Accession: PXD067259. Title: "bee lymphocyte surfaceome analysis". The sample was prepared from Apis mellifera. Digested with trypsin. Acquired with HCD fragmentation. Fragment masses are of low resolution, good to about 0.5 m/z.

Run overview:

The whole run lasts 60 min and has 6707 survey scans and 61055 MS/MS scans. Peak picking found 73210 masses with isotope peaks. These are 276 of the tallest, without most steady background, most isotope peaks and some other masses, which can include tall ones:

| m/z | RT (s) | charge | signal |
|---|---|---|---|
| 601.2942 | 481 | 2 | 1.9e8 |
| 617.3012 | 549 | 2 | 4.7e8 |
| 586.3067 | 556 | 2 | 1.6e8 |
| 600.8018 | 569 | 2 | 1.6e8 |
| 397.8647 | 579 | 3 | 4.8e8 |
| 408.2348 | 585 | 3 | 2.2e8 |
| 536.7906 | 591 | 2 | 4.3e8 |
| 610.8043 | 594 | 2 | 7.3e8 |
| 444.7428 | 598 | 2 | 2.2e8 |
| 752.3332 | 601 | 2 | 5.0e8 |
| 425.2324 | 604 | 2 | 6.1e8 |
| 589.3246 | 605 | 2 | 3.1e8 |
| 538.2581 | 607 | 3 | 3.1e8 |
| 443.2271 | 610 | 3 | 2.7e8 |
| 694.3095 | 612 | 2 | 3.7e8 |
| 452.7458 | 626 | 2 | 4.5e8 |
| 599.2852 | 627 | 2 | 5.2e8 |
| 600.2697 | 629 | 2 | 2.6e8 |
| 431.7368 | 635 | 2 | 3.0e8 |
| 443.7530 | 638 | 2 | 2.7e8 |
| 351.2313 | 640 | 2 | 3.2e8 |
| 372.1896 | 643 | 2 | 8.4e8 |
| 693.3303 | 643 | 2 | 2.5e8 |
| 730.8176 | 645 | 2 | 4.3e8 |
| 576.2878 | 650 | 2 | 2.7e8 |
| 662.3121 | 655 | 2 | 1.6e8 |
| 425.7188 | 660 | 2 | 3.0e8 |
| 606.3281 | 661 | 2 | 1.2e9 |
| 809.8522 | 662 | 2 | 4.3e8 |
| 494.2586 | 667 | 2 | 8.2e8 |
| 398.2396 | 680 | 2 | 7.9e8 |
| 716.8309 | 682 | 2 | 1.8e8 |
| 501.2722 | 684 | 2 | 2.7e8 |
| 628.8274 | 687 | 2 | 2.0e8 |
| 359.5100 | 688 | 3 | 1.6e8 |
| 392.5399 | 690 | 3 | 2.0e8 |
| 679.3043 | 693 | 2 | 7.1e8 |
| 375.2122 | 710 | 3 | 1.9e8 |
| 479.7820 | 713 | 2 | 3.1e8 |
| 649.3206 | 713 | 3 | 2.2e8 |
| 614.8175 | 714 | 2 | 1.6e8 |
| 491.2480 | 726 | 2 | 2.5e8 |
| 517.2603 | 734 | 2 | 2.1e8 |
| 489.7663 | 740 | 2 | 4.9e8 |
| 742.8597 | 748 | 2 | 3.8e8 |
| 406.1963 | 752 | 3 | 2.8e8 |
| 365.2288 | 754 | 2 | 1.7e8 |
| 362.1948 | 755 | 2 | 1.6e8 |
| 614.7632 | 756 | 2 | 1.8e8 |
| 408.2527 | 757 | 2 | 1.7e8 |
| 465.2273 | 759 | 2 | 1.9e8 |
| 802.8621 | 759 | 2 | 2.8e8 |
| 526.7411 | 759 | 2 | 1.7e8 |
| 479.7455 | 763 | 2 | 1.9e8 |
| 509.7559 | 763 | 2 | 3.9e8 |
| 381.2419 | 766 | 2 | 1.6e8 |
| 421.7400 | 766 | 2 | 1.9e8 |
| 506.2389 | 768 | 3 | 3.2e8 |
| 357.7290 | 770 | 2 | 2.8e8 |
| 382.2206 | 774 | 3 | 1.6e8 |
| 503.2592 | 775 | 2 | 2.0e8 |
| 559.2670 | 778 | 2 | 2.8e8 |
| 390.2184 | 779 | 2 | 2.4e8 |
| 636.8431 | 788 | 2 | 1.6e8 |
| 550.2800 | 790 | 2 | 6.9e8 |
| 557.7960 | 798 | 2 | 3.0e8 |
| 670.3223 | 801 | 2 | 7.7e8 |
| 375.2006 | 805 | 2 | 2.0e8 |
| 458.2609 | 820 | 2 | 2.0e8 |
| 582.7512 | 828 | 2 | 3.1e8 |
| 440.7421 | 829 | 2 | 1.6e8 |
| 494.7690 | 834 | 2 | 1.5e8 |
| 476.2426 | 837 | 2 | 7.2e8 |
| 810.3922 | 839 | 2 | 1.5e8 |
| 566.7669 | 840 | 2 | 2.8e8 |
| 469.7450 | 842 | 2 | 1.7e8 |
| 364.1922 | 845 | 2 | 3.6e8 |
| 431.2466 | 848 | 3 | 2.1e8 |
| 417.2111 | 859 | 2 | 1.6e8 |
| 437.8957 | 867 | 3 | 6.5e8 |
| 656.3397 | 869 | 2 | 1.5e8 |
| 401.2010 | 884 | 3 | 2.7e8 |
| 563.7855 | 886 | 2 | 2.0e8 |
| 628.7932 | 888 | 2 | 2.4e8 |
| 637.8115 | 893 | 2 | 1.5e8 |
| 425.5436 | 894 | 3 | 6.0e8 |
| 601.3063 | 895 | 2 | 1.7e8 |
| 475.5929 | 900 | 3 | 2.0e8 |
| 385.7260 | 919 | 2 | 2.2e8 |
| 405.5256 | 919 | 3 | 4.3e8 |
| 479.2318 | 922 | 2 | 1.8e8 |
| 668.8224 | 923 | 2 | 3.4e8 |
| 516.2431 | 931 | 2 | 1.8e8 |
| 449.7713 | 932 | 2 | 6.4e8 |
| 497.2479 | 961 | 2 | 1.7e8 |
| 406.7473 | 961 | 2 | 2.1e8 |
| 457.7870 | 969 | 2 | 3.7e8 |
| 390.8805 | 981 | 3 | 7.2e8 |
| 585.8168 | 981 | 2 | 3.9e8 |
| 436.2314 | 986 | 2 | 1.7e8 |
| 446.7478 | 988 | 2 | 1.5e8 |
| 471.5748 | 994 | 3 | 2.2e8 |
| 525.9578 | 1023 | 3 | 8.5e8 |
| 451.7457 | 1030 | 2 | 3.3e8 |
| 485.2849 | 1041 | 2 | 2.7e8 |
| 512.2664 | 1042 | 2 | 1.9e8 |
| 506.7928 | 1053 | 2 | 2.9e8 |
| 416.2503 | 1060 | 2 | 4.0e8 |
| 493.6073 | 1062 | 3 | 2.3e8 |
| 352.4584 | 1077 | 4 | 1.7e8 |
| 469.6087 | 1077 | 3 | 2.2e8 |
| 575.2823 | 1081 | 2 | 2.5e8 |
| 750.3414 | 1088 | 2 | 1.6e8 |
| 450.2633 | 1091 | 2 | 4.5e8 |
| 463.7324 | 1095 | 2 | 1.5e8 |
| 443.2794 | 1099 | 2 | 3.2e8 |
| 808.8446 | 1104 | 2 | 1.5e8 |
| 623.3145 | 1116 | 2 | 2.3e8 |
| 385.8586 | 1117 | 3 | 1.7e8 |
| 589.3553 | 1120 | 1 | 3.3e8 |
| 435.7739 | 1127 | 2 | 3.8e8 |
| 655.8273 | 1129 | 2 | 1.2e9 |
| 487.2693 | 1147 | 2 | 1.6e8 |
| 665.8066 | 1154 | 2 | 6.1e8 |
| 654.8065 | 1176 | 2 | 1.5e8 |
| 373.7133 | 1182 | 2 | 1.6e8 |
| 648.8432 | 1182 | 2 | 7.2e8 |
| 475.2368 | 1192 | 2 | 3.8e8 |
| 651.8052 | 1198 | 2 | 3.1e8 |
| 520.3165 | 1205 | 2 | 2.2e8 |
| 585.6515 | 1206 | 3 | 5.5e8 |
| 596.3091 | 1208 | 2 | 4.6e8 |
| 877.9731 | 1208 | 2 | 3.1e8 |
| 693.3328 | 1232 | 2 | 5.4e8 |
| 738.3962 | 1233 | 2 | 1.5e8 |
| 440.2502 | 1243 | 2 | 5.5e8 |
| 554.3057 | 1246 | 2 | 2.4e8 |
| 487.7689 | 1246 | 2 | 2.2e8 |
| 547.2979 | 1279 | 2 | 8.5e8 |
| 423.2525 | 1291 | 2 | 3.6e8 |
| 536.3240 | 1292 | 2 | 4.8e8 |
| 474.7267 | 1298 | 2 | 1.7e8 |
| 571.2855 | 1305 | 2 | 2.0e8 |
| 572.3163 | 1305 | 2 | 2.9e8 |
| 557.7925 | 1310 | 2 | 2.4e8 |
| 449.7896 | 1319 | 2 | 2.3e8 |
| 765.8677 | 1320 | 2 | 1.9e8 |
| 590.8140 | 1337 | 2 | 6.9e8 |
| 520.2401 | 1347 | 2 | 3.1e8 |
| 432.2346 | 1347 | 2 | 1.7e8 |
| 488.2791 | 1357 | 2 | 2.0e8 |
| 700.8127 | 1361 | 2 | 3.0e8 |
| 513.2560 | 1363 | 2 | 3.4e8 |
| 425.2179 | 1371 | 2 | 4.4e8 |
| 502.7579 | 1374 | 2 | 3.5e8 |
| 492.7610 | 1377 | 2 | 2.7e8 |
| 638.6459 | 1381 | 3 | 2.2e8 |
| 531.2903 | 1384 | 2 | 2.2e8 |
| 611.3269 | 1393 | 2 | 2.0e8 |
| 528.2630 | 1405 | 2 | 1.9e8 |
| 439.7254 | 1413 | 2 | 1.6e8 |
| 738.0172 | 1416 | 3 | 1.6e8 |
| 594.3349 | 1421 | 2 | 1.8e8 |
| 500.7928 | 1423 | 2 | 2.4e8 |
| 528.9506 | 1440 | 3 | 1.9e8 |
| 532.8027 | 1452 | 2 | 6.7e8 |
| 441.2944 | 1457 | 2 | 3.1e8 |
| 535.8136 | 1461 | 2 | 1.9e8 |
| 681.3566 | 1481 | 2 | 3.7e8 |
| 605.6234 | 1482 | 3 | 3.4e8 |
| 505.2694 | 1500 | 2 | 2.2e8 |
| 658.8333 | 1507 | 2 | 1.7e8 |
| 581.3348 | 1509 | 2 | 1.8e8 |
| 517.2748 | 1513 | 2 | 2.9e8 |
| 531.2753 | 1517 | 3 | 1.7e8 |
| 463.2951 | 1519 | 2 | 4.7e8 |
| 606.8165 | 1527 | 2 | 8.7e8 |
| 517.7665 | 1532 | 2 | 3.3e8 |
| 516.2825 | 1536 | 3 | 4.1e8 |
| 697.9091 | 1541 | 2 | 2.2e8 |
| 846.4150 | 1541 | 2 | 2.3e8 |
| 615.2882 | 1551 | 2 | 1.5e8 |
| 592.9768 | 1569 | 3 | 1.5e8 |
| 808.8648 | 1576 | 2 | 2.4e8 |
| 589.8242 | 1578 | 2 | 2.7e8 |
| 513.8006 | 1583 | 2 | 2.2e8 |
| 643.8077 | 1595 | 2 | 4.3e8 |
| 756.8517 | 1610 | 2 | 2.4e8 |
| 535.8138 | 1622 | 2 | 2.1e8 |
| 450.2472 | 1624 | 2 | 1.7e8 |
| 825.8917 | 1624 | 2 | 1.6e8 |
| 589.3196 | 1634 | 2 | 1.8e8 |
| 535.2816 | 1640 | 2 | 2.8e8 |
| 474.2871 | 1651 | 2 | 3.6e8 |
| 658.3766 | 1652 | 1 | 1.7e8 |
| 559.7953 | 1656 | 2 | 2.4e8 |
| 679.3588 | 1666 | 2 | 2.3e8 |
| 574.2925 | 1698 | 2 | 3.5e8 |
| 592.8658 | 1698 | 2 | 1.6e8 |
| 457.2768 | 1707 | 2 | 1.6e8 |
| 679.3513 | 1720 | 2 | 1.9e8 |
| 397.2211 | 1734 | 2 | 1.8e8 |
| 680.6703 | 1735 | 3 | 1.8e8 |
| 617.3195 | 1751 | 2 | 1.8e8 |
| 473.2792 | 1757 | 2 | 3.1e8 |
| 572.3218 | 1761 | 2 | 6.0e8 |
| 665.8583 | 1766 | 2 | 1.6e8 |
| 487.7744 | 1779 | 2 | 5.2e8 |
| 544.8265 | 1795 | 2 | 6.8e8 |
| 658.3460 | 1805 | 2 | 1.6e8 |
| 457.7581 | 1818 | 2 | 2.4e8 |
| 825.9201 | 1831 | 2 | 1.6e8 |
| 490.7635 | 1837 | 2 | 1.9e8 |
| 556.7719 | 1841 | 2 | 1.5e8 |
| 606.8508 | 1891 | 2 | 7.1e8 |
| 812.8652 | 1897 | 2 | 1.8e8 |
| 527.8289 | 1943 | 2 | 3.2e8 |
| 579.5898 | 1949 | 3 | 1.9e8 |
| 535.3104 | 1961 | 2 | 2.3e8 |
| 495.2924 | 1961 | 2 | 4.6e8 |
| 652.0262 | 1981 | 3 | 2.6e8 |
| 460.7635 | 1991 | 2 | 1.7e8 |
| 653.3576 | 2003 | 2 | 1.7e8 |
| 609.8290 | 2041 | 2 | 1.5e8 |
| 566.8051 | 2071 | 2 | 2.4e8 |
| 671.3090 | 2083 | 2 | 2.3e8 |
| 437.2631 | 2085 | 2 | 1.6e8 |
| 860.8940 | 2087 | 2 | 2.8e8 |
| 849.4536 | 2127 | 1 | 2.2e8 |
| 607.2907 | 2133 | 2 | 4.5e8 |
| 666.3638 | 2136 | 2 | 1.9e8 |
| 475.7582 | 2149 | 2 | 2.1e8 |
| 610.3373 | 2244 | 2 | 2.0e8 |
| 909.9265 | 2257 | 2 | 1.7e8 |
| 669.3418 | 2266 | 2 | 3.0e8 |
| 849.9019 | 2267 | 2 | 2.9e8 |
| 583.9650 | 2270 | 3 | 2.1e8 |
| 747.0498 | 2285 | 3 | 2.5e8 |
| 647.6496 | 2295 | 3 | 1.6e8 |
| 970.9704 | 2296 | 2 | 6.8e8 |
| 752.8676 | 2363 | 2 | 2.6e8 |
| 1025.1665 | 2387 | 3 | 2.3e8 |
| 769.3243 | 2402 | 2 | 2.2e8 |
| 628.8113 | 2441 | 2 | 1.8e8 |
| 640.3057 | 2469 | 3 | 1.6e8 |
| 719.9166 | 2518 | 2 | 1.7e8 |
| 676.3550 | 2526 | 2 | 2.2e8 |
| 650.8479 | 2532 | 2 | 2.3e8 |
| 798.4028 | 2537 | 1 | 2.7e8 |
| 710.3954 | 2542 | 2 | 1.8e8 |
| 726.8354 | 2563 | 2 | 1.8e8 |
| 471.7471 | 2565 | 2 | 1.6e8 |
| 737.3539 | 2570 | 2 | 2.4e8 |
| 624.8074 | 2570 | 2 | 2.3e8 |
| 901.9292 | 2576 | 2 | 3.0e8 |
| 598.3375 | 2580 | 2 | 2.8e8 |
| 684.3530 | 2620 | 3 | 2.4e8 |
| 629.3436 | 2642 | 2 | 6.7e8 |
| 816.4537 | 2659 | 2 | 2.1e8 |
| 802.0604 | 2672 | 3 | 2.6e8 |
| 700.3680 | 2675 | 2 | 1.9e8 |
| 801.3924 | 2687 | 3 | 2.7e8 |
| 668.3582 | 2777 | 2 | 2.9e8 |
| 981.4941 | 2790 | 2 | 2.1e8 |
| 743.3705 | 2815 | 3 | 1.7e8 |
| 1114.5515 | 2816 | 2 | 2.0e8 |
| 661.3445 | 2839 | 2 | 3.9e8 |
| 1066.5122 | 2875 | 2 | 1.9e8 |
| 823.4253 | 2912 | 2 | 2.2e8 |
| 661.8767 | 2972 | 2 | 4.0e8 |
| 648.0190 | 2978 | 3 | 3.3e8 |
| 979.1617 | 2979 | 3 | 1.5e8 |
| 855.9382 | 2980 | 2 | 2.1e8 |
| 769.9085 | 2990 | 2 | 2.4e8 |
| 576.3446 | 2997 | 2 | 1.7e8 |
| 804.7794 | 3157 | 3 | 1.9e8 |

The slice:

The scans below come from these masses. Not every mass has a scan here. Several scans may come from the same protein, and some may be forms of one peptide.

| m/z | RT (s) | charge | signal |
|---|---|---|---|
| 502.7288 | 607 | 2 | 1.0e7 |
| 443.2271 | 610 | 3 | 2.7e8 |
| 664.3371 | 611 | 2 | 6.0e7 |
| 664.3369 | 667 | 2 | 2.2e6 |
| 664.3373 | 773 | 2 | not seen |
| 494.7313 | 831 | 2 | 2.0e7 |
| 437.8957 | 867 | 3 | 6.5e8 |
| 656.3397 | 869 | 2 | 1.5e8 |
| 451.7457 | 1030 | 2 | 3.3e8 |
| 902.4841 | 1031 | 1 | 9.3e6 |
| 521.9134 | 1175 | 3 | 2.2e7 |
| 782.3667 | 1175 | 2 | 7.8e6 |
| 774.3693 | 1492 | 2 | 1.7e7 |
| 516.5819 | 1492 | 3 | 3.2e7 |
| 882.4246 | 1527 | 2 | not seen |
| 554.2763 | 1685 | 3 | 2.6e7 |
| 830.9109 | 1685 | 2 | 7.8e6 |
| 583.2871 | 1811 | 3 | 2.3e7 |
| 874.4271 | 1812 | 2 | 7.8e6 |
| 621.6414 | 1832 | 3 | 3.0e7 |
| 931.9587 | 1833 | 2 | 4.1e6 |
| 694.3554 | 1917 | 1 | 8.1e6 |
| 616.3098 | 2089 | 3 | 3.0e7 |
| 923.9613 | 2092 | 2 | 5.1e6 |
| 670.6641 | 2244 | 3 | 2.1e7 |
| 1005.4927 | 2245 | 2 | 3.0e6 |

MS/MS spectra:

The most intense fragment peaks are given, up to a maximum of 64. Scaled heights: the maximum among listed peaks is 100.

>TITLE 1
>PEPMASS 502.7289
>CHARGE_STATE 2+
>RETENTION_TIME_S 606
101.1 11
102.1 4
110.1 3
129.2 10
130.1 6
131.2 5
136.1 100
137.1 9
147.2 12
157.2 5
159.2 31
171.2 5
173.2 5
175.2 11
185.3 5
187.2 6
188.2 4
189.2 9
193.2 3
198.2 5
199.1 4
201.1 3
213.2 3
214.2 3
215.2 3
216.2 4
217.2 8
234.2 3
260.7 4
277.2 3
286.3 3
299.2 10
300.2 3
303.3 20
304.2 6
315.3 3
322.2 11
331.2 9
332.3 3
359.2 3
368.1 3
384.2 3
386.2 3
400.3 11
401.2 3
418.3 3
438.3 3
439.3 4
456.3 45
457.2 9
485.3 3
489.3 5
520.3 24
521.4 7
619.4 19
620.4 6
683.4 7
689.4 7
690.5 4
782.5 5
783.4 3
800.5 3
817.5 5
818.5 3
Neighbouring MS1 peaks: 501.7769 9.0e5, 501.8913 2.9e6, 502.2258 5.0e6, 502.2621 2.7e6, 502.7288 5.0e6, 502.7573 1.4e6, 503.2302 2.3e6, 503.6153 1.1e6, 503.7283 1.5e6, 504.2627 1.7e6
Candidates, best first:
- TGYYPTM[Oxidation]R (95%)
Source protein: Hexamerin 70b (Hex70b, Q6J4Q1)
Matched peaks:
y1 175.2
y4 520.3
b2 159.2
b4 485.3
y1-H2O 157.2
y2 or b3 322.2
imm. Y 136.1
y4 isotope 521.4

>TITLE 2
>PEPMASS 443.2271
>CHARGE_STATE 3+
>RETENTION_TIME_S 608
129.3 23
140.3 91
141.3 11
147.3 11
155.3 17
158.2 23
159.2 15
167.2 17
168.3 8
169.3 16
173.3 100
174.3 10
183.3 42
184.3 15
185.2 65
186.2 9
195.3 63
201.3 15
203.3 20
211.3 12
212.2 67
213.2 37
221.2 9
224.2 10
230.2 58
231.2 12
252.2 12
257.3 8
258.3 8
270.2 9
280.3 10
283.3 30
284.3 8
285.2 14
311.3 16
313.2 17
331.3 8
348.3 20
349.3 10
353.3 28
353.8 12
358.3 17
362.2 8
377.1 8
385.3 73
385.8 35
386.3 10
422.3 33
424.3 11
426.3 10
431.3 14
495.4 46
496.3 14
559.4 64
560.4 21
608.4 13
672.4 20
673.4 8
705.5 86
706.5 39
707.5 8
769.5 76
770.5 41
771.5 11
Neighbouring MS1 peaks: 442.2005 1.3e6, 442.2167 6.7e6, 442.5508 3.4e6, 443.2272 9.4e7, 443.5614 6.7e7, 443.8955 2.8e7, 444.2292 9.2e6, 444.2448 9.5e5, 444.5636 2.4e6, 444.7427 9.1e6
Candidates, best first:
- ETGATVPLHM[Oxidation]QK (99%)
Source protein: Hexamerin 70b (Hex70b, Q6J4Q1)
Matched peaks:
y1 147.3
y3 422.3
y5 672.4
y2-NH3 258.3
a4 331.3
b6++ or y4++ 280.3
y6++ or b8++ 385.3
y4 or b6 559.4
y6 or b8 769.5
y5 isotope 673.4

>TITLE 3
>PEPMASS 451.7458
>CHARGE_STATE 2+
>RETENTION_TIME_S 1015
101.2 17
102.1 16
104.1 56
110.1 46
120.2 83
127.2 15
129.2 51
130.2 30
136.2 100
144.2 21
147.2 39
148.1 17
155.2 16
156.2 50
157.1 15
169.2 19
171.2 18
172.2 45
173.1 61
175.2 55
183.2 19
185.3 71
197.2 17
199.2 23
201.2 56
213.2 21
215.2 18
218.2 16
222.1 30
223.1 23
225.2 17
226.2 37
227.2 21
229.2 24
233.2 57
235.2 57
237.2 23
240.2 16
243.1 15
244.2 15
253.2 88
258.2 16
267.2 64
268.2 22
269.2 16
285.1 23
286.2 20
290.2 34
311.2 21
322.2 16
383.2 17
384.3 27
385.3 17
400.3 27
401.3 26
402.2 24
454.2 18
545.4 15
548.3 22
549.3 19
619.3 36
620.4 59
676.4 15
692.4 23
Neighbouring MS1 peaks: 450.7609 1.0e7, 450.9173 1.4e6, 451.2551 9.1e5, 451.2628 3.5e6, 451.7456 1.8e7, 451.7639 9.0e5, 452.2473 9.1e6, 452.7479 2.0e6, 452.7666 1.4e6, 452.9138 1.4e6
Candidates, best first:
- NGLAFPQR (80%)
Source protein: Hexamerin 70b (Hex70b, Q6J4Q1), if the peptide is right
Matched peaks:
y1 175.2
y3 400.3
b2 172.2
b3 285.1
y3-NH3 383.2
b2-NH3 155.2
b3-H2O 267.2
a2 144.2
imm. F 120.2

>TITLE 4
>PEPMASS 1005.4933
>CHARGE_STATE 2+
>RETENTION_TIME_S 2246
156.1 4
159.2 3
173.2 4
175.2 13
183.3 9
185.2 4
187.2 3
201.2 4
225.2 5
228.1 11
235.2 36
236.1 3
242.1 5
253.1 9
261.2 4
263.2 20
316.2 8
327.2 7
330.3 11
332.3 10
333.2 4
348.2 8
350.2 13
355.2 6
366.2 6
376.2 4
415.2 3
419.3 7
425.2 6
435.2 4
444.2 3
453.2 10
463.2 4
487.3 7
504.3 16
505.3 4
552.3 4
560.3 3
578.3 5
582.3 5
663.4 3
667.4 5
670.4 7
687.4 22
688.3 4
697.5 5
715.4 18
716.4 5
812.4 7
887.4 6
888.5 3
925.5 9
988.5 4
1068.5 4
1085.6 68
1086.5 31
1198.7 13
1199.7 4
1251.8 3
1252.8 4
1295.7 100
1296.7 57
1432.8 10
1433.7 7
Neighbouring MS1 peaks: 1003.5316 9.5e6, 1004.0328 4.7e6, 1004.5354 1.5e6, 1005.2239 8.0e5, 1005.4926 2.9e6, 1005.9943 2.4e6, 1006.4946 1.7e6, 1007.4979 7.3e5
Candidates, best first:
- YVSLDHPIPTGYYPTMR (99%)
Source protein: Hexamerin 70b (Hex70b, Q6J4Q1)
Matched peaks:
y1 175.2
y4 504.3
y5 667.4
y7 887.4
y8 988.5
y9 1085.6
y10 1198.7
y11 1295.7
y12 1432.8
b2 263.2
b3 350.2
b4 463.2
b5 578.3
b6 715.4
b8 925.5
y4-NH3 487.3
y9-NH3 1068.5
b3-H2O 332.3
b5-H2O 560.3
b6-H2O 697.5
a2 235.2
a6 687.4
y4 isotope 505.3
b6 isotope 716.4
y7 isotope 888.5
y9 isotope 1086.5
y10 isotope 1199.7
y11 isotope 1296.7
y12 isotope 1433.7

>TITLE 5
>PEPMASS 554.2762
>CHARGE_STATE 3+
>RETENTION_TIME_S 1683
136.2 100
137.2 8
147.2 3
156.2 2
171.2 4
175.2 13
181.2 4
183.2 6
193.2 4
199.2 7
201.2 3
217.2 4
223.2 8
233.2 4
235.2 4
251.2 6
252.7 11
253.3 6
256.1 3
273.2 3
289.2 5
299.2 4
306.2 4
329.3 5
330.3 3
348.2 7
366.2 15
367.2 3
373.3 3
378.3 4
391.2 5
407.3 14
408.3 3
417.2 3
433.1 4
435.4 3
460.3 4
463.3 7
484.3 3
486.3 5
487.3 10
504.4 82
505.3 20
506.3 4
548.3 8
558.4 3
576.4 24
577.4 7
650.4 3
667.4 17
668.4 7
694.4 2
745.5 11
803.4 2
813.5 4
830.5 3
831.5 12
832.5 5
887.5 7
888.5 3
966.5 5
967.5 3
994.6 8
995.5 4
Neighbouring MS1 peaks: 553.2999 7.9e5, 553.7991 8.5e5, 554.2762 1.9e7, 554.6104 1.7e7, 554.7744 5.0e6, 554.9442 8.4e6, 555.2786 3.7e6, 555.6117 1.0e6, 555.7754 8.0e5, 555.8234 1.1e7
Against scan 4, this peptide measures about 349.17 Da lighter. The peaks in common include scan 4's y1, y4, y5 and y7. Moved by the same mass: scan 4's b6 to 366.2 (b3 here), b8 to 576.4 (b5 here).
Candidates, best first:
- LDHPIPTGYYPTMR (99%)
Source protein: Hexamerin 70b (Hex70b, Q6J4Q1)
Matched peaks:
y1 175.2
y2 306.2
y3 407.3
y4 504.4
y4++ 252.7
y5 667.4
y6 830.5
y7 887.5
b3 366.2
b4 463.3
b5 576.4
b8 831.5
b9 994.6
y4-NH3 487.3
y5-NH3 650.4
b3-H2O 348.2
b5-H2O 558.4
a2 201.2
imm. Y 136.2
b3 isotope 367.2
y3 isotope 408.3
y4 isotope 505.3
b5 isotope 577.4
y5 isotope 668.4
b8 isotope 832.5
y7 isotope 888.5
b9 isotope 995.5

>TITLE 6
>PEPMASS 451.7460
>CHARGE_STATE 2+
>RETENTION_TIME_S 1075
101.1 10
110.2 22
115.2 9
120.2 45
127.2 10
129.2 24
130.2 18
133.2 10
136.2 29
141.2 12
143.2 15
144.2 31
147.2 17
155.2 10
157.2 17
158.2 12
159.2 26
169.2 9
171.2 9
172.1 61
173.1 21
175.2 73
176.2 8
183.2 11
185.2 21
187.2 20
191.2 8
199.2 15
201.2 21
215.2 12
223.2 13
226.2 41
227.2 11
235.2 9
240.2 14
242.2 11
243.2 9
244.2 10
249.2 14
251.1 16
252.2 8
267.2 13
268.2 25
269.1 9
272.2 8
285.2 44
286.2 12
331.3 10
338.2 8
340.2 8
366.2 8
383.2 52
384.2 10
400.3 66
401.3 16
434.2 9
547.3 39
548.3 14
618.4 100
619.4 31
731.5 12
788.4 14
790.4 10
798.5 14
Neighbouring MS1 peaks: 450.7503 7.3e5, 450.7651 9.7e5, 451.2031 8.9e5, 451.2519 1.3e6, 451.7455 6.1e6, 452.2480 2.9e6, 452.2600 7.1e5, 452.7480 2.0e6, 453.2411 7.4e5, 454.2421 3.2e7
Candidates, best first:
- NGLAFPQR (99%)
Source protein: Hexamerin 70b (Hex70b, Q6J4Q1)
Matched peaks:
y1 175.2
y3 400.3
y4 547.3
y5 618.4
y6 731.5
y6++ 366.2
y7 788.4
b2 172.1
b3 285.2
y1-H2O 157.2
y3-NH3 383.2
b2-NH3 155.2
b3-H2O 267.2
b3-NH3 268.2
b4-H2O 338.2
a2 144.2
imm. F 120.2
y3-NH3 isotope 384.2
y3 isotope 401.3
y4 isotope 548.3
y5 isotope 619.4

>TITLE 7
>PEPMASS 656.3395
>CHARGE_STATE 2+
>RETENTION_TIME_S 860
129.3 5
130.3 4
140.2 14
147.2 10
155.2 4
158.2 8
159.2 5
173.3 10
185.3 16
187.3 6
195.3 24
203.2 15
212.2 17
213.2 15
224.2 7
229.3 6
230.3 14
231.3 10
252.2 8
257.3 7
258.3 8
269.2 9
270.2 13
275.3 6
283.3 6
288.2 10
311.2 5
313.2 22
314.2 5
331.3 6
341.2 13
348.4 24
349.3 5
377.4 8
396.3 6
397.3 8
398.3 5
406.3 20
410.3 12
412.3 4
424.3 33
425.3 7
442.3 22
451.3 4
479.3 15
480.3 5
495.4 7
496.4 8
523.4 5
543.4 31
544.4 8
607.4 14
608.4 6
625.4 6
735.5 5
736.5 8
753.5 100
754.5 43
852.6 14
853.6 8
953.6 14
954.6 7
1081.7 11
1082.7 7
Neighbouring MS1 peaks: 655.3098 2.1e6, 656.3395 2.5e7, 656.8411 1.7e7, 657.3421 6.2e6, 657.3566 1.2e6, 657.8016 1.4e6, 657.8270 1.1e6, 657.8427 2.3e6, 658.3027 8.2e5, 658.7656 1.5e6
Candidates, best first:
- ETGATVPLHMQK (99%)
Source protein: Hexamerin 70b (Hex70b, Q6J4Q1)
Matched peaks:
y1 147.2
y2 275.3
y3 406.3
y4 543.4
y6 753.5
y6++ 377.4
y7 852.6
y8 953.6
y10 1081.7
b3 288.2
y1-H2O 129.3
y2-H2O 257.3
y2-NH3 258.3
y6-H2O 735.5
y6-NH3 736.5
b3-H2O 270.2
b4-H2O 341.2
b5-H2O 442.3
a2 203.2
a4 331.3
y4 isotope 544.4
y6 isotope 754.5
y7 isotope 853.6
y8 isotope 954.6
y10 isotope 1082.7

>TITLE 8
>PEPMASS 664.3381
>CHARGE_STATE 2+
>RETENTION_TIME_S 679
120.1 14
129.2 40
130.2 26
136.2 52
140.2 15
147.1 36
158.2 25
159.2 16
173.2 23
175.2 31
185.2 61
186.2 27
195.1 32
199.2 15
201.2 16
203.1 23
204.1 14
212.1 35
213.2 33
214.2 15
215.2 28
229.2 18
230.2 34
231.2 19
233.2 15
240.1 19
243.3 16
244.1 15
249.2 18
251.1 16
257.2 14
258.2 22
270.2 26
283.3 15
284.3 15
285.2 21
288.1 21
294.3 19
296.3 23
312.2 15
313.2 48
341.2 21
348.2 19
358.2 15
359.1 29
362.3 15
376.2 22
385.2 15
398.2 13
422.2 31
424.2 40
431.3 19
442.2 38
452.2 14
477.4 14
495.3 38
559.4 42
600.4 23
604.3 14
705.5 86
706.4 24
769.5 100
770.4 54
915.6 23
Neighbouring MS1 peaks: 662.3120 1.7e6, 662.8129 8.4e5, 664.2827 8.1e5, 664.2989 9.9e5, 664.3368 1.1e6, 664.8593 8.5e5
Against scan 7, this peptide measures about 16.00 Da heavier. The peaks in common include that scan's b3 and y1. Moved by the same mass: scan 7's y3 to 422.2, y6 to 769.5.
Candidates, best first:
- ETGATVPLHM[Oxidation]QK (99%)
Source protein: Hexamerin 70b (Hex70b, Q6J4Q1)
Matched peaks:
y1 147.1
y3 422.2
y6 769.5
b2 231.2
b3 288.1
b4 359.1
y1-H2O 129.2
y2-H2O 257.2
y2-NH3 258.2
b3-H2O 270.2
b4-H2O 341.2
b5-H2O 442.2
a2 203.1
y4 or b6 559.4
y6 isotope 770.4

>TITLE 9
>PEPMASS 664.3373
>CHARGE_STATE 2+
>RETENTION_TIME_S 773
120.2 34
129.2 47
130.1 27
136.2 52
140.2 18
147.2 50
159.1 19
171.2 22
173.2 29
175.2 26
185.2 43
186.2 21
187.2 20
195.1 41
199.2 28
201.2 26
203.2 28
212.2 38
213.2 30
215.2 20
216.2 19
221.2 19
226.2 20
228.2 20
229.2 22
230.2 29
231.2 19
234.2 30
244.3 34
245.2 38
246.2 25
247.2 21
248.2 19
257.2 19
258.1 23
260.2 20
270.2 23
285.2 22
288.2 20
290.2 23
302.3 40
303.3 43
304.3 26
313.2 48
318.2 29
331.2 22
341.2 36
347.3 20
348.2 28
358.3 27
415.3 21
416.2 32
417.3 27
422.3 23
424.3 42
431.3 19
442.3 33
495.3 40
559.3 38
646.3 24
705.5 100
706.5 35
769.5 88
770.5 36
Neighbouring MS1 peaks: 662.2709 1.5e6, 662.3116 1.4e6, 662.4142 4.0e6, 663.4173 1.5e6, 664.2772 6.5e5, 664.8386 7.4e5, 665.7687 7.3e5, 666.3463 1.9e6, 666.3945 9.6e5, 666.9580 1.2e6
The same precursor as scan 8, but 2 min later. Recurring here: scan 8's b2, b3, y1 and y3.
Candidates, best first:
- ETGATVPLHM[Oxidation]QK (99%)
Source protein: Hexamerin 70b (Hex70b, Q6J4Q1)
Matched peaks:
y1 147.2
y3 422.3
b2 231.2
b3 288.2
y1-H2O 129.2
y2-H2O 257.2
b3-H2O 270.2
b4-H2O 341.2
b5-H2O 442.3
a2 203.2
a3 260.2
a4 331.2
y4 or b6 559.3
y6 or b8 769.5

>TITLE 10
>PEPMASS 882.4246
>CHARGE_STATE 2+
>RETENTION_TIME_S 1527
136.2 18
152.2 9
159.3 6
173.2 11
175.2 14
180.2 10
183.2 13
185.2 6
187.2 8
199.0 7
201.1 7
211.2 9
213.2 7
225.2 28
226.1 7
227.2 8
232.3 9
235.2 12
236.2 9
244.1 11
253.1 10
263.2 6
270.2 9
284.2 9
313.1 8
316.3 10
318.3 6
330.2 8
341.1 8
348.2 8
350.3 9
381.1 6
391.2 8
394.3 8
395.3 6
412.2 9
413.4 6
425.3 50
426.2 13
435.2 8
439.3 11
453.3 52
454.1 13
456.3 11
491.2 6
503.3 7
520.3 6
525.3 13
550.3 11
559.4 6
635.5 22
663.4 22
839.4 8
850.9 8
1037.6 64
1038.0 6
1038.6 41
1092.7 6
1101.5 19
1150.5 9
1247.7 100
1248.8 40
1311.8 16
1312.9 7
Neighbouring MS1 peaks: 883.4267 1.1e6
Candidates, best first:
- SLDHPIPTGYYPTM[Oxidation]R (99%)
Source protein: Hexamerin 70b (Hex70b, Q6J4Q1)
Matched peaks:
y1 175.2
y4 520.3
y9 1101.5
y11 1311.8
b2 201.1
b3 316.3
b4 453.3
b5 550.3
b6 663.4
b2-H2O 183.2
b4-H2O 435.2
a2 173.2
a4 425.3
a6 635.5
imm. Y 136.2
b4 isotope 454.1
y11 isotope 1312.9

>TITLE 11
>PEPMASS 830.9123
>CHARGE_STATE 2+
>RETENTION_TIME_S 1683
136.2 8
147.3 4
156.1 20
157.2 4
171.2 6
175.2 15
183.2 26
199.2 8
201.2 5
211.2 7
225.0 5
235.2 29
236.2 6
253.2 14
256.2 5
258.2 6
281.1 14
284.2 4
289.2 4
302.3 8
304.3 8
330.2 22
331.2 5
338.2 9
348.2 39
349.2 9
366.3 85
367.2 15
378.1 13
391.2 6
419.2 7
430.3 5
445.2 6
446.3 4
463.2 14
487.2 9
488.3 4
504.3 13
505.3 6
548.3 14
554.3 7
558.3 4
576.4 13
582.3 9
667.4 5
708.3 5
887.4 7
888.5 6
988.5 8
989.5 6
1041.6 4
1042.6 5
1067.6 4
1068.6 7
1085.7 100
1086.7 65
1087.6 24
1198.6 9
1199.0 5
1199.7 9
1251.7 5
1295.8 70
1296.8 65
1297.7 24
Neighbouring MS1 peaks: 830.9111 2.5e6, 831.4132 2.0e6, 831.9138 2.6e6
Same neutral mass as scan 5, at another charge and at about the same time. The peaks in common include that scan's b3, b4, b5, y1, y4, y5 and y7.
Candidates, best first:
- LDHPIPTGYYPTMR (99%)
Source protein: Hexamerin 70b (Hex70b, Q6J4Q1)
Matched peaks:
y1 175.2
y4 504.3
y5 667.4
y7 887.4
y8 988.5
y9 1085.7
y10 1198.6
y11 1295.8
b3 366.3
b4 463.2
b5 576.4
y2-NH3 289.2
y4-NH3 487.2
y9-H2O 1067.6
y9-NH3 1068.6
b2-H2O 211.2
b3-H2O 348.2
b4-H2O 445.2
b5-H2O 558.3
a2 201.2
a3 338.2
a5 548.3
imm. Y 136.2
b3 isotope 367.2
y4-NH3 isotope 488.3
y4 isotope 505.3
y8 isotope 989.5
y9 isotope 1086.7
y11 isotope 1296.8

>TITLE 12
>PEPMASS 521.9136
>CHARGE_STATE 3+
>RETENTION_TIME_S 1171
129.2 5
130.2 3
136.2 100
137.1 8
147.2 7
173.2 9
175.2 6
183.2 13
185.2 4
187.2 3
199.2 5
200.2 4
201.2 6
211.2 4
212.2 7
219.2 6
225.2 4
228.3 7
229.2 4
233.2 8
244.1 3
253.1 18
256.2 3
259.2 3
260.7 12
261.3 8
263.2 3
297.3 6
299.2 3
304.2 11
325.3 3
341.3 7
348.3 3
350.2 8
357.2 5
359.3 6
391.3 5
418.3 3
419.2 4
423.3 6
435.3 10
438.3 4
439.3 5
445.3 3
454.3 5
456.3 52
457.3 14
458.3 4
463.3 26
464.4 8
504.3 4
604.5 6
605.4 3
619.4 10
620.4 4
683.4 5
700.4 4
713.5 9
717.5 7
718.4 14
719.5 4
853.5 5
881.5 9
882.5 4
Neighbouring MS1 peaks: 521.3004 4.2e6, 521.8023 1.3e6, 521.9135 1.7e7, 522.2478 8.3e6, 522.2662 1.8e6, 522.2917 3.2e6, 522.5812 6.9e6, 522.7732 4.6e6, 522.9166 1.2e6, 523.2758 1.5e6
Compared with scan 10, this peptide measures about 200.12 Da lighter. Shared peaks include that scan's y1. Shifted by that mass: that scan's b4 to 253.1 (b2 here), b5 to 350.2 (b3 here), b6 to 463.3 (b4 here).
Candidates, best first:
- DHPIPTGYYPTM[Oxidation]R (99%)
Source protein: Hexamerin 70b (Hex70b, Q6J4Q1)
Matched peaks:
y1 175.2
y3 423.3
y4++ 260.7
y5 683.4
b2 253.1
b3 350.2
b4 463.3
b7 718.4
b8 881.5
y2-H2O 304.2
b4-H2O 445.3
b7-H2O 700.4
a2 225.2
a4 435.3
imm. Y 136.2
b4 isotope 464.4
b7 isotope 719.5
b8 isotope 882.5

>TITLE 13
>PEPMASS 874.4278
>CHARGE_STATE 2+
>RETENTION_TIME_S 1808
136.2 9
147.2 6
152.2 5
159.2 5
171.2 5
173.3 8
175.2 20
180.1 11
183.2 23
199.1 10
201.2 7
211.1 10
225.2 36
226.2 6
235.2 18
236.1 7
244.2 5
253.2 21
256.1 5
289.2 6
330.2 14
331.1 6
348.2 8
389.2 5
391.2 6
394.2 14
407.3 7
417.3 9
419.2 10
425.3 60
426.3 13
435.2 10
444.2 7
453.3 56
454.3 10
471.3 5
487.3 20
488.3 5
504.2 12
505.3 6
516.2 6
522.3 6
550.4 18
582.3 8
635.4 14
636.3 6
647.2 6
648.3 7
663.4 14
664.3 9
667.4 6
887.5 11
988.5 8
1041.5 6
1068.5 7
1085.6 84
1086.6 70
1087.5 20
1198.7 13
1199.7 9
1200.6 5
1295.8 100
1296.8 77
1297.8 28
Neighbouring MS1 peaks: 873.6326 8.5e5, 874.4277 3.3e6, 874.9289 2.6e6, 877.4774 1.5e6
Relative to scan 10, the neutral mass is about 15.99 Da lighter. Recurring here: that scan's b2, b4, b5, b6 and y1. Shifted by that mass: scan 10's y4 to 504.2, y9 to 1085.6, y11 to 1295.8.
Candidates, best first:
- SLDHPIPTGYYPTMR (99%)
Source protein: Hexamerin 70b (Hex70b, Q6J4Q1)
Matched peaks:
y1 175.2
y3 407.3
y4 504.2
y5 667.4
y7 887.5
y7++ 444.2
y8 988.5
y9 1085.6
y10 1198.7
y11 1295.8
b2 201.2
b4 453.3
b5 550.4
b6 663.4
y2-NH3 289.2
y3-H2O 389.2
y4-NH3 487.3
y9-NH3 1068.5
b2-H2O 183.2
a2 173.3
a4 425.3
a5 522.3
a6 635.4
b4-H2O or y7-H2O++ 435.2
imm. Y 136.2
b4 isotope 454.3
y4-NH3 isotope 488.3
y9 isotope 1086.6
y10 isotope 1199.7
y11 isotope 1296.8

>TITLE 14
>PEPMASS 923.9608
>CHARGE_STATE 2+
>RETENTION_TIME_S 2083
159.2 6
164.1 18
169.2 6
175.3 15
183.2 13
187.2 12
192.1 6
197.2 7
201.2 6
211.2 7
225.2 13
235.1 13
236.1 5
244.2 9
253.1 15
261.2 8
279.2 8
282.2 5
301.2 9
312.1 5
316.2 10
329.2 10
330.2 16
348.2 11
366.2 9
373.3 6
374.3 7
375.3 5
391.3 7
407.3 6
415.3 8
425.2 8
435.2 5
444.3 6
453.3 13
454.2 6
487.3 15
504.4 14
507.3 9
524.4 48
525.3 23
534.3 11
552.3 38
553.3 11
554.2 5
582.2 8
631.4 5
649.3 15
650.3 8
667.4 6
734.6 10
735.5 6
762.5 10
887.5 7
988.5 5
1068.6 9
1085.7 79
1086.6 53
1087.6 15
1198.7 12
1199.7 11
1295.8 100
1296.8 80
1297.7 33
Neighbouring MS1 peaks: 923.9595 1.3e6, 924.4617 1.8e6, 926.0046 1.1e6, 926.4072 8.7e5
Relative to scan 13, the neutral mass is about 99.07 Da heavier. Shared peaks include scan 13's y3, y4, y5, y7, y8, y9, y10 and y11. Moved by the same mass: scan 13's b4 to 552.3 (b5 here), b5 to 649.3 (b6 here), b6 to 762.5 (b7 here).
Candidates, best first:
- VSLDHPIPTGYYPTMR (99%)
Source protein: Hexamerin 70b (Hex70b, Q6J4Q1)
Matched peaks:
y1 175.3
y3 407.3
y4 504.4
y5 667.4
y7 887.5
y8 988.5
y9 1085.7
y10 1198.7
y11 1295.8
b2 187.2
b4 415.3
b5 552.3
b6 649.3
b7 762.5
y4-NH3 487.3
y9-NH3 1068.6
b2-H2O 169.2
b3-H2O 282.2
b5-H2O 534.3
b6-H2O 631.4
a2 159.2
a5 524.4
a7 734.6
b5 isotope 553.3
y9 isotope 1086.6
y10 isotope 1199.7
y11 isotope 1296.8

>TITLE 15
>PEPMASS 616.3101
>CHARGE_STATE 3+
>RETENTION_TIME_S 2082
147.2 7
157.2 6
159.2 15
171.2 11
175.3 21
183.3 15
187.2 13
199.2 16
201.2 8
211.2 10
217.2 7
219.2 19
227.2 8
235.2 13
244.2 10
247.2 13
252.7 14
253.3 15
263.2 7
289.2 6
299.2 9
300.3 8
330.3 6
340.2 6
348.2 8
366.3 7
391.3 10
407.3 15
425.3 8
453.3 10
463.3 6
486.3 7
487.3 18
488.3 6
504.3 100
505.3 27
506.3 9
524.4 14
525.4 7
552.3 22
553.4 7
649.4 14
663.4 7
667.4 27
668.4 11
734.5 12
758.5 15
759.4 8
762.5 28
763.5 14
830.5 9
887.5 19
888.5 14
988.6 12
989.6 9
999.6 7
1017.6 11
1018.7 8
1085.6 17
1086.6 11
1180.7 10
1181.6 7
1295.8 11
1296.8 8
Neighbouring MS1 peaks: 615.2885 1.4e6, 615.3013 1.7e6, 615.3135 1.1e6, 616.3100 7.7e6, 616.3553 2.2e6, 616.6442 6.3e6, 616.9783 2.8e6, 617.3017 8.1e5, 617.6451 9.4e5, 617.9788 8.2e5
Same neutral mass as scan 14, in a different charge state and at about the same time. The peaks in common include scan 14's y1, y3, y4, y5, y7, y8, y9 and y11.
Candidates, best first:
- VSLDHPIPTGYYPTMR (99%)
Source protein: Hexamerin 70b (Hex70b, Q6J4Q1)
Matched peaks:
y1 175.3
y3 407.3
y4 504.3
y4++ 252.7
y5 667.4
y6 830.5
y7 887.5
y8 988.6
y9 1085.6
y11 1295.8
b2 187.2
b5 552.3
b6 649.4
b7 762.5
b10 1017.6
b11 1180.7
y1-H2O 157.2
y2-NH3 289.2
y4-NH3 487.3
b10-H2O 999.6
b12-H2O++ 663.4
a2 159.2
a5 524.4
a7 734.5
y4-NH3 isotope 488.3
y4 isotope 505.3
b5 isotope 553.4
y5 isotope 668.4
b7 isotope 763.5
y7 isotope 888.5
y8 isotope 989.6
b10 isotope 1018.7
y9 isotope 1086.6
y11 isotope 1296.8

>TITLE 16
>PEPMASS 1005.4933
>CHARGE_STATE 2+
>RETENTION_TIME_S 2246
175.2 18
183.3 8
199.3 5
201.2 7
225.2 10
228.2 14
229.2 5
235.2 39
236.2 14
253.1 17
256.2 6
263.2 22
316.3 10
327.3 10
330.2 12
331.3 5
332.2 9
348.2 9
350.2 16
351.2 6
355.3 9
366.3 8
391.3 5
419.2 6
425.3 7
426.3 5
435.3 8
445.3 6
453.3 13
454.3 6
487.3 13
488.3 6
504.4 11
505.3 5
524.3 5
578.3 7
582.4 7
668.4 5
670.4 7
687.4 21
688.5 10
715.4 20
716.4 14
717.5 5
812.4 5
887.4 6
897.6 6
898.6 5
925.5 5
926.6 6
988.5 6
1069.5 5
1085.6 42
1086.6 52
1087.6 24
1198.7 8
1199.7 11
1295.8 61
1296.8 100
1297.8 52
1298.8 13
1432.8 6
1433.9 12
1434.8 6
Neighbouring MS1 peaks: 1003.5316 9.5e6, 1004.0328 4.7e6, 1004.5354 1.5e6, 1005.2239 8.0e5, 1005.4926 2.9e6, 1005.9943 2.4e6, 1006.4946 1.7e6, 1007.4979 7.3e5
The same precursor as scan 4 and at about the same time. The peaks in common include scan 4's y1, y4, y7, y8, y9, y10, y11 and y12.
Candidates, best first:
- YVSLDHPIPTGYYPTMR (99%)
Source protein: Hexamerin 70b (Hex70b, Q6J4Q1)
Matched peaks:
y1 175.2
y4 504.4
y7 887.4
y8 988.5
y9 1085.6
y10 1198.7
y11 1295.8
y12 1432.8
b2 263.2
b3 350.2
b5 578.3
b6 715.4
b8 925.5
y4-NH3 487.3
b3-H2O 332.2
b4-H2O 445.3
a2 235.2
a4 435.3
a6 687.4
a8 897.6
y4 isotope 505.3

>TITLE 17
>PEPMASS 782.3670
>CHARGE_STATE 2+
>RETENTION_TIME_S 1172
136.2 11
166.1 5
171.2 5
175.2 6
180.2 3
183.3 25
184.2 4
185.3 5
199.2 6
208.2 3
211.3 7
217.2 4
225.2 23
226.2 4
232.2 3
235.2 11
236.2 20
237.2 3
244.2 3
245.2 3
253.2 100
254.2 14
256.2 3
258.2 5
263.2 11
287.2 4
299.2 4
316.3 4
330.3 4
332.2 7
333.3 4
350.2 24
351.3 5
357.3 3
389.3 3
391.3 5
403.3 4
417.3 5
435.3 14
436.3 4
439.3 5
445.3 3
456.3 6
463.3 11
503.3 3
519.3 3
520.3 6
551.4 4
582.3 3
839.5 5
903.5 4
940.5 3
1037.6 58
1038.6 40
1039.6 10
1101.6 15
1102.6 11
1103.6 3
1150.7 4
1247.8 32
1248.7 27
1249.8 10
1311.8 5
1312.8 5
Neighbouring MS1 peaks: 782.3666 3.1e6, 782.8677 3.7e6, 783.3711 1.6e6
The same neutral mass as scan 12, at another charge and at about the same time. Recurring here: that scan's b2, b3, b4 and y1.
Candidates, best first:
- DHPIPTGYYPTM[Oxidation]R (99%)
Source protein: Hexamerin 70b (Hex70b, Q6J4Q1)
Matched peaks:
y1 175.2
y4 520.3
y7 903.5
y9 1101.6
y9++ 551.4
y11 1311.8
b2 253.2
b3 350.2
b4 463.3
y4-NH3 503.3
b2-H2O 235.2
b2-NH3 236.2
b3-H2O 332.2
b4-H2O 445.3
a2 225.2
a4 435.3
imm. Y 136.2
b3 isotope 351.3
y9 isotope 1102.6
y11 isotope 1312.8

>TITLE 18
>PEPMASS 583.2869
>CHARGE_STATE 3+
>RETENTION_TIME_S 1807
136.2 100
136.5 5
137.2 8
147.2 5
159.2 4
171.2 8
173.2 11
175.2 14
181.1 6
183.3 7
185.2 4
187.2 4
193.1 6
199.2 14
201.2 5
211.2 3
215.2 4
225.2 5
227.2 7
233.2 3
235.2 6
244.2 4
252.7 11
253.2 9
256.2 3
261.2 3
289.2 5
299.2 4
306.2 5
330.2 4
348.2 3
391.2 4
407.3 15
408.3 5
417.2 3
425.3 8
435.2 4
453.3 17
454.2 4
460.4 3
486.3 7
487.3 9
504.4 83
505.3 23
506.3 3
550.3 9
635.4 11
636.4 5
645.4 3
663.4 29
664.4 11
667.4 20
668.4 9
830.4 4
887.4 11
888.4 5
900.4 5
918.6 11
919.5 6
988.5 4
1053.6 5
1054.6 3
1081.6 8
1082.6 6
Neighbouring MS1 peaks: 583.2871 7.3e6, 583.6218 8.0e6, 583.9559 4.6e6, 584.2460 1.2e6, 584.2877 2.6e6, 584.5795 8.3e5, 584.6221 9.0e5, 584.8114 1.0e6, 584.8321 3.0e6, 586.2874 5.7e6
Same neutral mass as scan 13, in a different charge state and at about the same time. Shared peaks include scan 13's b5, b6, y1, y3, y4, y5, y7 and y8.
Candidates, best first:
- SLDHPIPTGYYPTMR (99%)
Source protein: Hexamerin 70b (Hex70b, Q6J4Q1)
Matched peaks:
y1 175.2
y2 306.2
y3 407.3
y4 504.4
y4++ 252.7
y5 667.4
y6 830.4
y7 887.4
y8 988.5
b2 201.2
b4 453.3
b4++ 227.2
b5 550.3
b6 663.4
b9 918.6
b10 1081.6
y2-NH3 289.2
y4-NH3 487.3
b2-H2O 183.3
b6-H2O 645.4
a2 173.2
a4 425.3
a6 635.4
imm. Y 136.2
y3 isotope 408.3
b4 isotope 454.2
y4 isotope 505.3
b6 isotope 664.4
y5 isotope 668.4
y7 isotope 888.4
b9 isotope 919.5
b10 isotope 1082.6

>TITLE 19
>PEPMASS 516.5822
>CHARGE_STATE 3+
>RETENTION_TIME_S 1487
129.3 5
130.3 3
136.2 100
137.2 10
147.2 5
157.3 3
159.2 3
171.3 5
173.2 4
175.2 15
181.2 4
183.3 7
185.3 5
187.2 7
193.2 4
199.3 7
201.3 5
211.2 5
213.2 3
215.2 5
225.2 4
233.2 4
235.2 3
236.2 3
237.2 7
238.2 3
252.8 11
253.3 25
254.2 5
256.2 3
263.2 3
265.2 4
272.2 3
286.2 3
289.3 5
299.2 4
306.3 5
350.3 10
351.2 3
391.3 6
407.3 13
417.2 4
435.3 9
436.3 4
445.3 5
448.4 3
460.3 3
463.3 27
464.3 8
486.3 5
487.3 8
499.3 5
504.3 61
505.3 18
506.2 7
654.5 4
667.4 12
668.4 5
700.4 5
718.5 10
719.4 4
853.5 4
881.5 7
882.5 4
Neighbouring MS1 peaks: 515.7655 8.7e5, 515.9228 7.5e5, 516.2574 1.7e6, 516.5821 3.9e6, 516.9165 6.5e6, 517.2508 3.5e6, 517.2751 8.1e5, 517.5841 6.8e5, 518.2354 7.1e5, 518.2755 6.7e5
Relative to scan 12, this peptide measures about 15.99 Da lighter. Recurring here: scan 12's b3, b4, b7, b8 and y1. Moved by the same mass, divided by the ion's charge: scan 12's y3 to 407.3, y4++ to 252.8, y5 to 667.4.
Candidates, best first:
- DHPIPTGYYPTMR (99%)
Source protein: Hexamerin 70b (Hex70b, Q6J4Q1)
Matched peaks:
y1 175.2
y2 306.3
y3 407.3
y4 504.3
y4++ 252.8
y5 667.4
b3 350.3
b4 463.3
b7 718.5
b8 881.5
y2-NH3 289.3
y4-NH3 487.3
b2-H2O 235.2
b4-H2O 445.3
b7-H2O 700.4
a2 225.2
a4 or y7-H2O++ 435.3
imm. Y 136.2
b3 isotope 351.2
b4 isotope 464.3
y4 isotope 505.3
y5 isotope 668.4
b7 isotope 719.4
b8 isotope 882.5

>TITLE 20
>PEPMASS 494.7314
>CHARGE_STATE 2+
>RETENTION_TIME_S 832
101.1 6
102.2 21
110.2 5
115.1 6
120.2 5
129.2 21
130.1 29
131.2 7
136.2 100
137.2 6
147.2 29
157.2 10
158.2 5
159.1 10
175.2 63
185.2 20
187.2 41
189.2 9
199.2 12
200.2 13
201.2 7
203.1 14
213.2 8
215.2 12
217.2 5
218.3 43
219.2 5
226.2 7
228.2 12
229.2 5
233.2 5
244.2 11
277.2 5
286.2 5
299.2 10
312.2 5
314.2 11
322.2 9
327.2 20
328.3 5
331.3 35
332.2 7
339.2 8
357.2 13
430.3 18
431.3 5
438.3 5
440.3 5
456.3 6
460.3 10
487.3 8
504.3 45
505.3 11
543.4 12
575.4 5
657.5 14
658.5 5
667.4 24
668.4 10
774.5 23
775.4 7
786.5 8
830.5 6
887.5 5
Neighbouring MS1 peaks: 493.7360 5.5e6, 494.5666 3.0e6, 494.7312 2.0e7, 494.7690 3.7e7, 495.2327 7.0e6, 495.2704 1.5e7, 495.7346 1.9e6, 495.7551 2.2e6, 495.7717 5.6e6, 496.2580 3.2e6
Against scan 1, this peptide measures about 16.00 Da lighter. The peaks in common include that scan's b2 and y1. Moved by the same mass: scan 1's y4 to 504.3.
Candidates, best first:
- TGYYPTMR (99%)
Source protein: Hexamerin 70b (Hex70b, Q6J4Q1)
Matched peaks:
y1 175.2
y4 504.3
y5 667.4
y6 830.5
y7 887.5
b2 159.1
b3 322.2
y1-H2O 157.2
y4-NH3 487.3
imm. Y 136.2
y4 isotope 505.3
y5 isotope 668.4

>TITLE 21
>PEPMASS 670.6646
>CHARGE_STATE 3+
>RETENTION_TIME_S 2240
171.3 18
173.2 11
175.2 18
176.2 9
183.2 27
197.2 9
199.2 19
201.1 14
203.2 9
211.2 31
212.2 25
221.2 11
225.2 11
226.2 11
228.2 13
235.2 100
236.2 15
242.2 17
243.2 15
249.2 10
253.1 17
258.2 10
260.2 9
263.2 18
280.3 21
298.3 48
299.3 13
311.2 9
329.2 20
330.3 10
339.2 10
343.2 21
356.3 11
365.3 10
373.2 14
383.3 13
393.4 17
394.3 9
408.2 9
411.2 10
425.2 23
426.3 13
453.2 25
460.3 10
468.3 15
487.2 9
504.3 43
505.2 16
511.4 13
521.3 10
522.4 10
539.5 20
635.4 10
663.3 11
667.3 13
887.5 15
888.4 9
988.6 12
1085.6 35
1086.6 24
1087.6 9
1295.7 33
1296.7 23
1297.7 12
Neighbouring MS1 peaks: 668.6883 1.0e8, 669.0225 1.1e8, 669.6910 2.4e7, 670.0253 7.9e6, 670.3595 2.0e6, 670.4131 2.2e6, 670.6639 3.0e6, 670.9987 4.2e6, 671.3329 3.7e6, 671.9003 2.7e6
Same neutral mass as scan 4, in a different charge state and at about the same time. Recurring here: that scan's b2, y1, y4, y5, y7, y8, y9 and y11.
Candidates, best first:
- YVSLDHPIPTGYYPTMR (99%)
Source protein: Hexamerin 70b (Hex70b, Q6J4Q1)
Matched peaks:
y1 175.2
y4 504.3
y5 667.3
y7 887.5
y8 988.6
y9 1085.6
y11 1295.7
b2 263.2
y4-NH3 487.2
a2 235.2
y4 isotope 505.2
y7 isotope 888.4
y9 isotope 1086.6
y11 isotope 1296.7

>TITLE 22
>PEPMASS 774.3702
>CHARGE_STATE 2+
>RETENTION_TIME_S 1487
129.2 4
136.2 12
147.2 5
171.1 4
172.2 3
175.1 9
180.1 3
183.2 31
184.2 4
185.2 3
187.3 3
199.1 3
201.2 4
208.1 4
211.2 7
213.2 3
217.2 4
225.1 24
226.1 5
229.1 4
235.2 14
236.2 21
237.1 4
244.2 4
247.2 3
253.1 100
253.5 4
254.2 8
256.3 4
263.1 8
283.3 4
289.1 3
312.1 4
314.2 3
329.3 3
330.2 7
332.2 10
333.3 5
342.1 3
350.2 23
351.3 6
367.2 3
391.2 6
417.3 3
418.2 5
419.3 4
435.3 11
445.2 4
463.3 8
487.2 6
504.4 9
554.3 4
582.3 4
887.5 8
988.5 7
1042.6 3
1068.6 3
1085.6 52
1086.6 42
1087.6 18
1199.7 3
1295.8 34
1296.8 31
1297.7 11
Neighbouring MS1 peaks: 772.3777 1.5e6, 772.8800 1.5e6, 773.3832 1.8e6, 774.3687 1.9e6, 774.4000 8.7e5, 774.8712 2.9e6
The same neutral mass as scan 19, in a different charge state and at about the same time. The peaks in common include scan 19's b3, b4, y1 and y4.
Candidates, best first:
- DHPIPTGYYPTMR (99%)
Source protein: Hexamerin 70b (Hex70b, Q6J4Q1)
Matched peaks:
y1 175.1
y4 504.4
y7 887.5
y8 988.5
y9 1085.6
y11 1295.8
b2 253.1
b3 350.2
b4 463.3
y2-NH3 289.1
y4-NH3 487.2
y9-NH3 1068.6
b2-H2O 235.2
b2-NH3 236.2
b3-H2O 332.2
b4-H2O 445.2
a2 225.1
a4 435.3
imm. Y 136.2
b3 isotope 351.3
y9 isotope 1086.6
y11 isotope 1296.8

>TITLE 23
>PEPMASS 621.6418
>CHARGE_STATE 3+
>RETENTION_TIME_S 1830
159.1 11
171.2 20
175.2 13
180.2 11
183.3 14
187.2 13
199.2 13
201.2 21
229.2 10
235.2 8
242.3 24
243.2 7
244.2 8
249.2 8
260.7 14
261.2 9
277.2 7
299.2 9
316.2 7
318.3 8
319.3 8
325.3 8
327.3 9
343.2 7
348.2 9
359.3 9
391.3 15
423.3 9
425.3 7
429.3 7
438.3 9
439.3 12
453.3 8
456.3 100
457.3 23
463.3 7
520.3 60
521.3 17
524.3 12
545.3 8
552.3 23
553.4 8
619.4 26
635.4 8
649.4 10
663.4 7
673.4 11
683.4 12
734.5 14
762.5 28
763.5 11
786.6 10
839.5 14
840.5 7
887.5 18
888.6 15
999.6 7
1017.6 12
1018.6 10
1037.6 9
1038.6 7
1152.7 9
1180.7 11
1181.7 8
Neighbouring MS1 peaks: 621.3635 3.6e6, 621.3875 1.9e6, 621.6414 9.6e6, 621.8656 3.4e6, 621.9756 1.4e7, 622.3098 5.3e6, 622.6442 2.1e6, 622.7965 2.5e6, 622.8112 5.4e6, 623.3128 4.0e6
Against scan 15, this peptide measures about 16.00 Da heavier. Recurring here: that scan's b2, b5, b6, b7, b10, b11 and y1. Shifted by that mass, divided by the ion's charge: scan 15's y3 to 423.3, y4 to 520.3, y4++ to 260.7, y5 to 683.4.
Candidates, best first:
- VSLDHPIPTGYYPTM[Oxidation]R (99%)
Source protein: Hexamerin 70b (Hex70b, Q6J4Q1)
Matched peaks:
y1 175.2
y3 423.3
y4 520.3
y4++ 260.7
y5 683.4
b2 187.2
b5 552.3
b6 649.4
b6++ 325.3
b7 762.5
b10 1017.6
b11 1180.7
b10-H2O 999.6
b12-H2O++ 663.4
a2 159.1
a5 524.3
a7 734.5
y4 isotope 521.3
b5 isotope 553.4
b7 isotope 763.5
b10 isotope 1018.6
b11 isotope 1181.7

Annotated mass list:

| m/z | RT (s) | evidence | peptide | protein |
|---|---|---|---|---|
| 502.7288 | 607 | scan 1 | TGYYPTM[Oxidation]R | Hex70b |
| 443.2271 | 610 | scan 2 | ETGATVPLHM[Oxidation]QK | Hex70b |
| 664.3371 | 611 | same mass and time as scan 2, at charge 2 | ETGATVPLHM[Oxidation]QK | Hex70b |
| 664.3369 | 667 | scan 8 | ETGATVPLHM[Oxidation]QK | Hex70b |
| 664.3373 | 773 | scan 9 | ETGATVPLHM[Oxidation]QK | Hex70b |
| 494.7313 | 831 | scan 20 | TGYYPTMR | Hex70b |
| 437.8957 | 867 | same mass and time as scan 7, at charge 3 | ETGATVPLHMQK | Hex70b |
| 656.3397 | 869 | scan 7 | ETGATVPLHMQK | Hex70b |
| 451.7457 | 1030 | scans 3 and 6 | NGLAFPQR | Hex70b |
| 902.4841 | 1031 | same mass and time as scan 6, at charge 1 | NGLAFPQR | Hex70b |
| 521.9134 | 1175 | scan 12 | DHPIPTGYYPTM[Oxidation]R | Hex70b |
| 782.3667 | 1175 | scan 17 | DHPIPTGYYPTM[Oxidation]R | Hex70b |
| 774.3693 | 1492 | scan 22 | DHPIPTGYYPTMR | Hex70b |
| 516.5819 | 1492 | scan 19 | DHPIPTGYYPTMR | Hex70b |
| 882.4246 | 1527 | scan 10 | SLDHPIPTGYYPTM[Oxidation]R | Hex70b |
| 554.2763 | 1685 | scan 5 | LDHPIPTGYYPTMR | Hex70b |
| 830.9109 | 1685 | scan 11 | LDHPIPTGYYPTMR | Hex70b |
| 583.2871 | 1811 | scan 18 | SLDHPIPTGYYPTMR | Hex70b |
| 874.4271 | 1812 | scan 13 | SLDHPIPTGYYPTMR | Hex70b |
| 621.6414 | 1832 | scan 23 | VSLDHPIPTGYYPTM[Oxidation]R | Hex70b |
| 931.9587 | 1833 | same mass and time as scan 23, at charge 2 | VSLDHPIPTGYYPTM[Oxidation]R | Hex70b |
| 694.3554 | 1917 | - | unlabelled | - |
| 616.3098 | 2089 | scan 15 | VSLDHPIPTGYYPTMR | Hex70b |
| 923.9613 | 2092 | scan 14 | VSLDHPIPTGYYPTMR | Hex70b |
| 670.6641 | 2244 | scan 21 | YVSLDHPIPTGYYPTMR | Hex70b |
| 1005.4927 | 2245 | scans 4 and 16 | YVSLDHPIPTGYYPTMR | Hex70b |

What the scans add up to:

- Scans 1, 2, 4, 5, 6, 7, 8, 9, 10, 11, 12, 13, 14, 15, 16, 17, 18, 19, 20, 21, 22 and 23: 8 peptides of Hexamerin 70b (Hex70b, Q6J4Q1). These scans cover residues 283-299 and 302-321 of its 683 residues. Scan 3 may belong here too.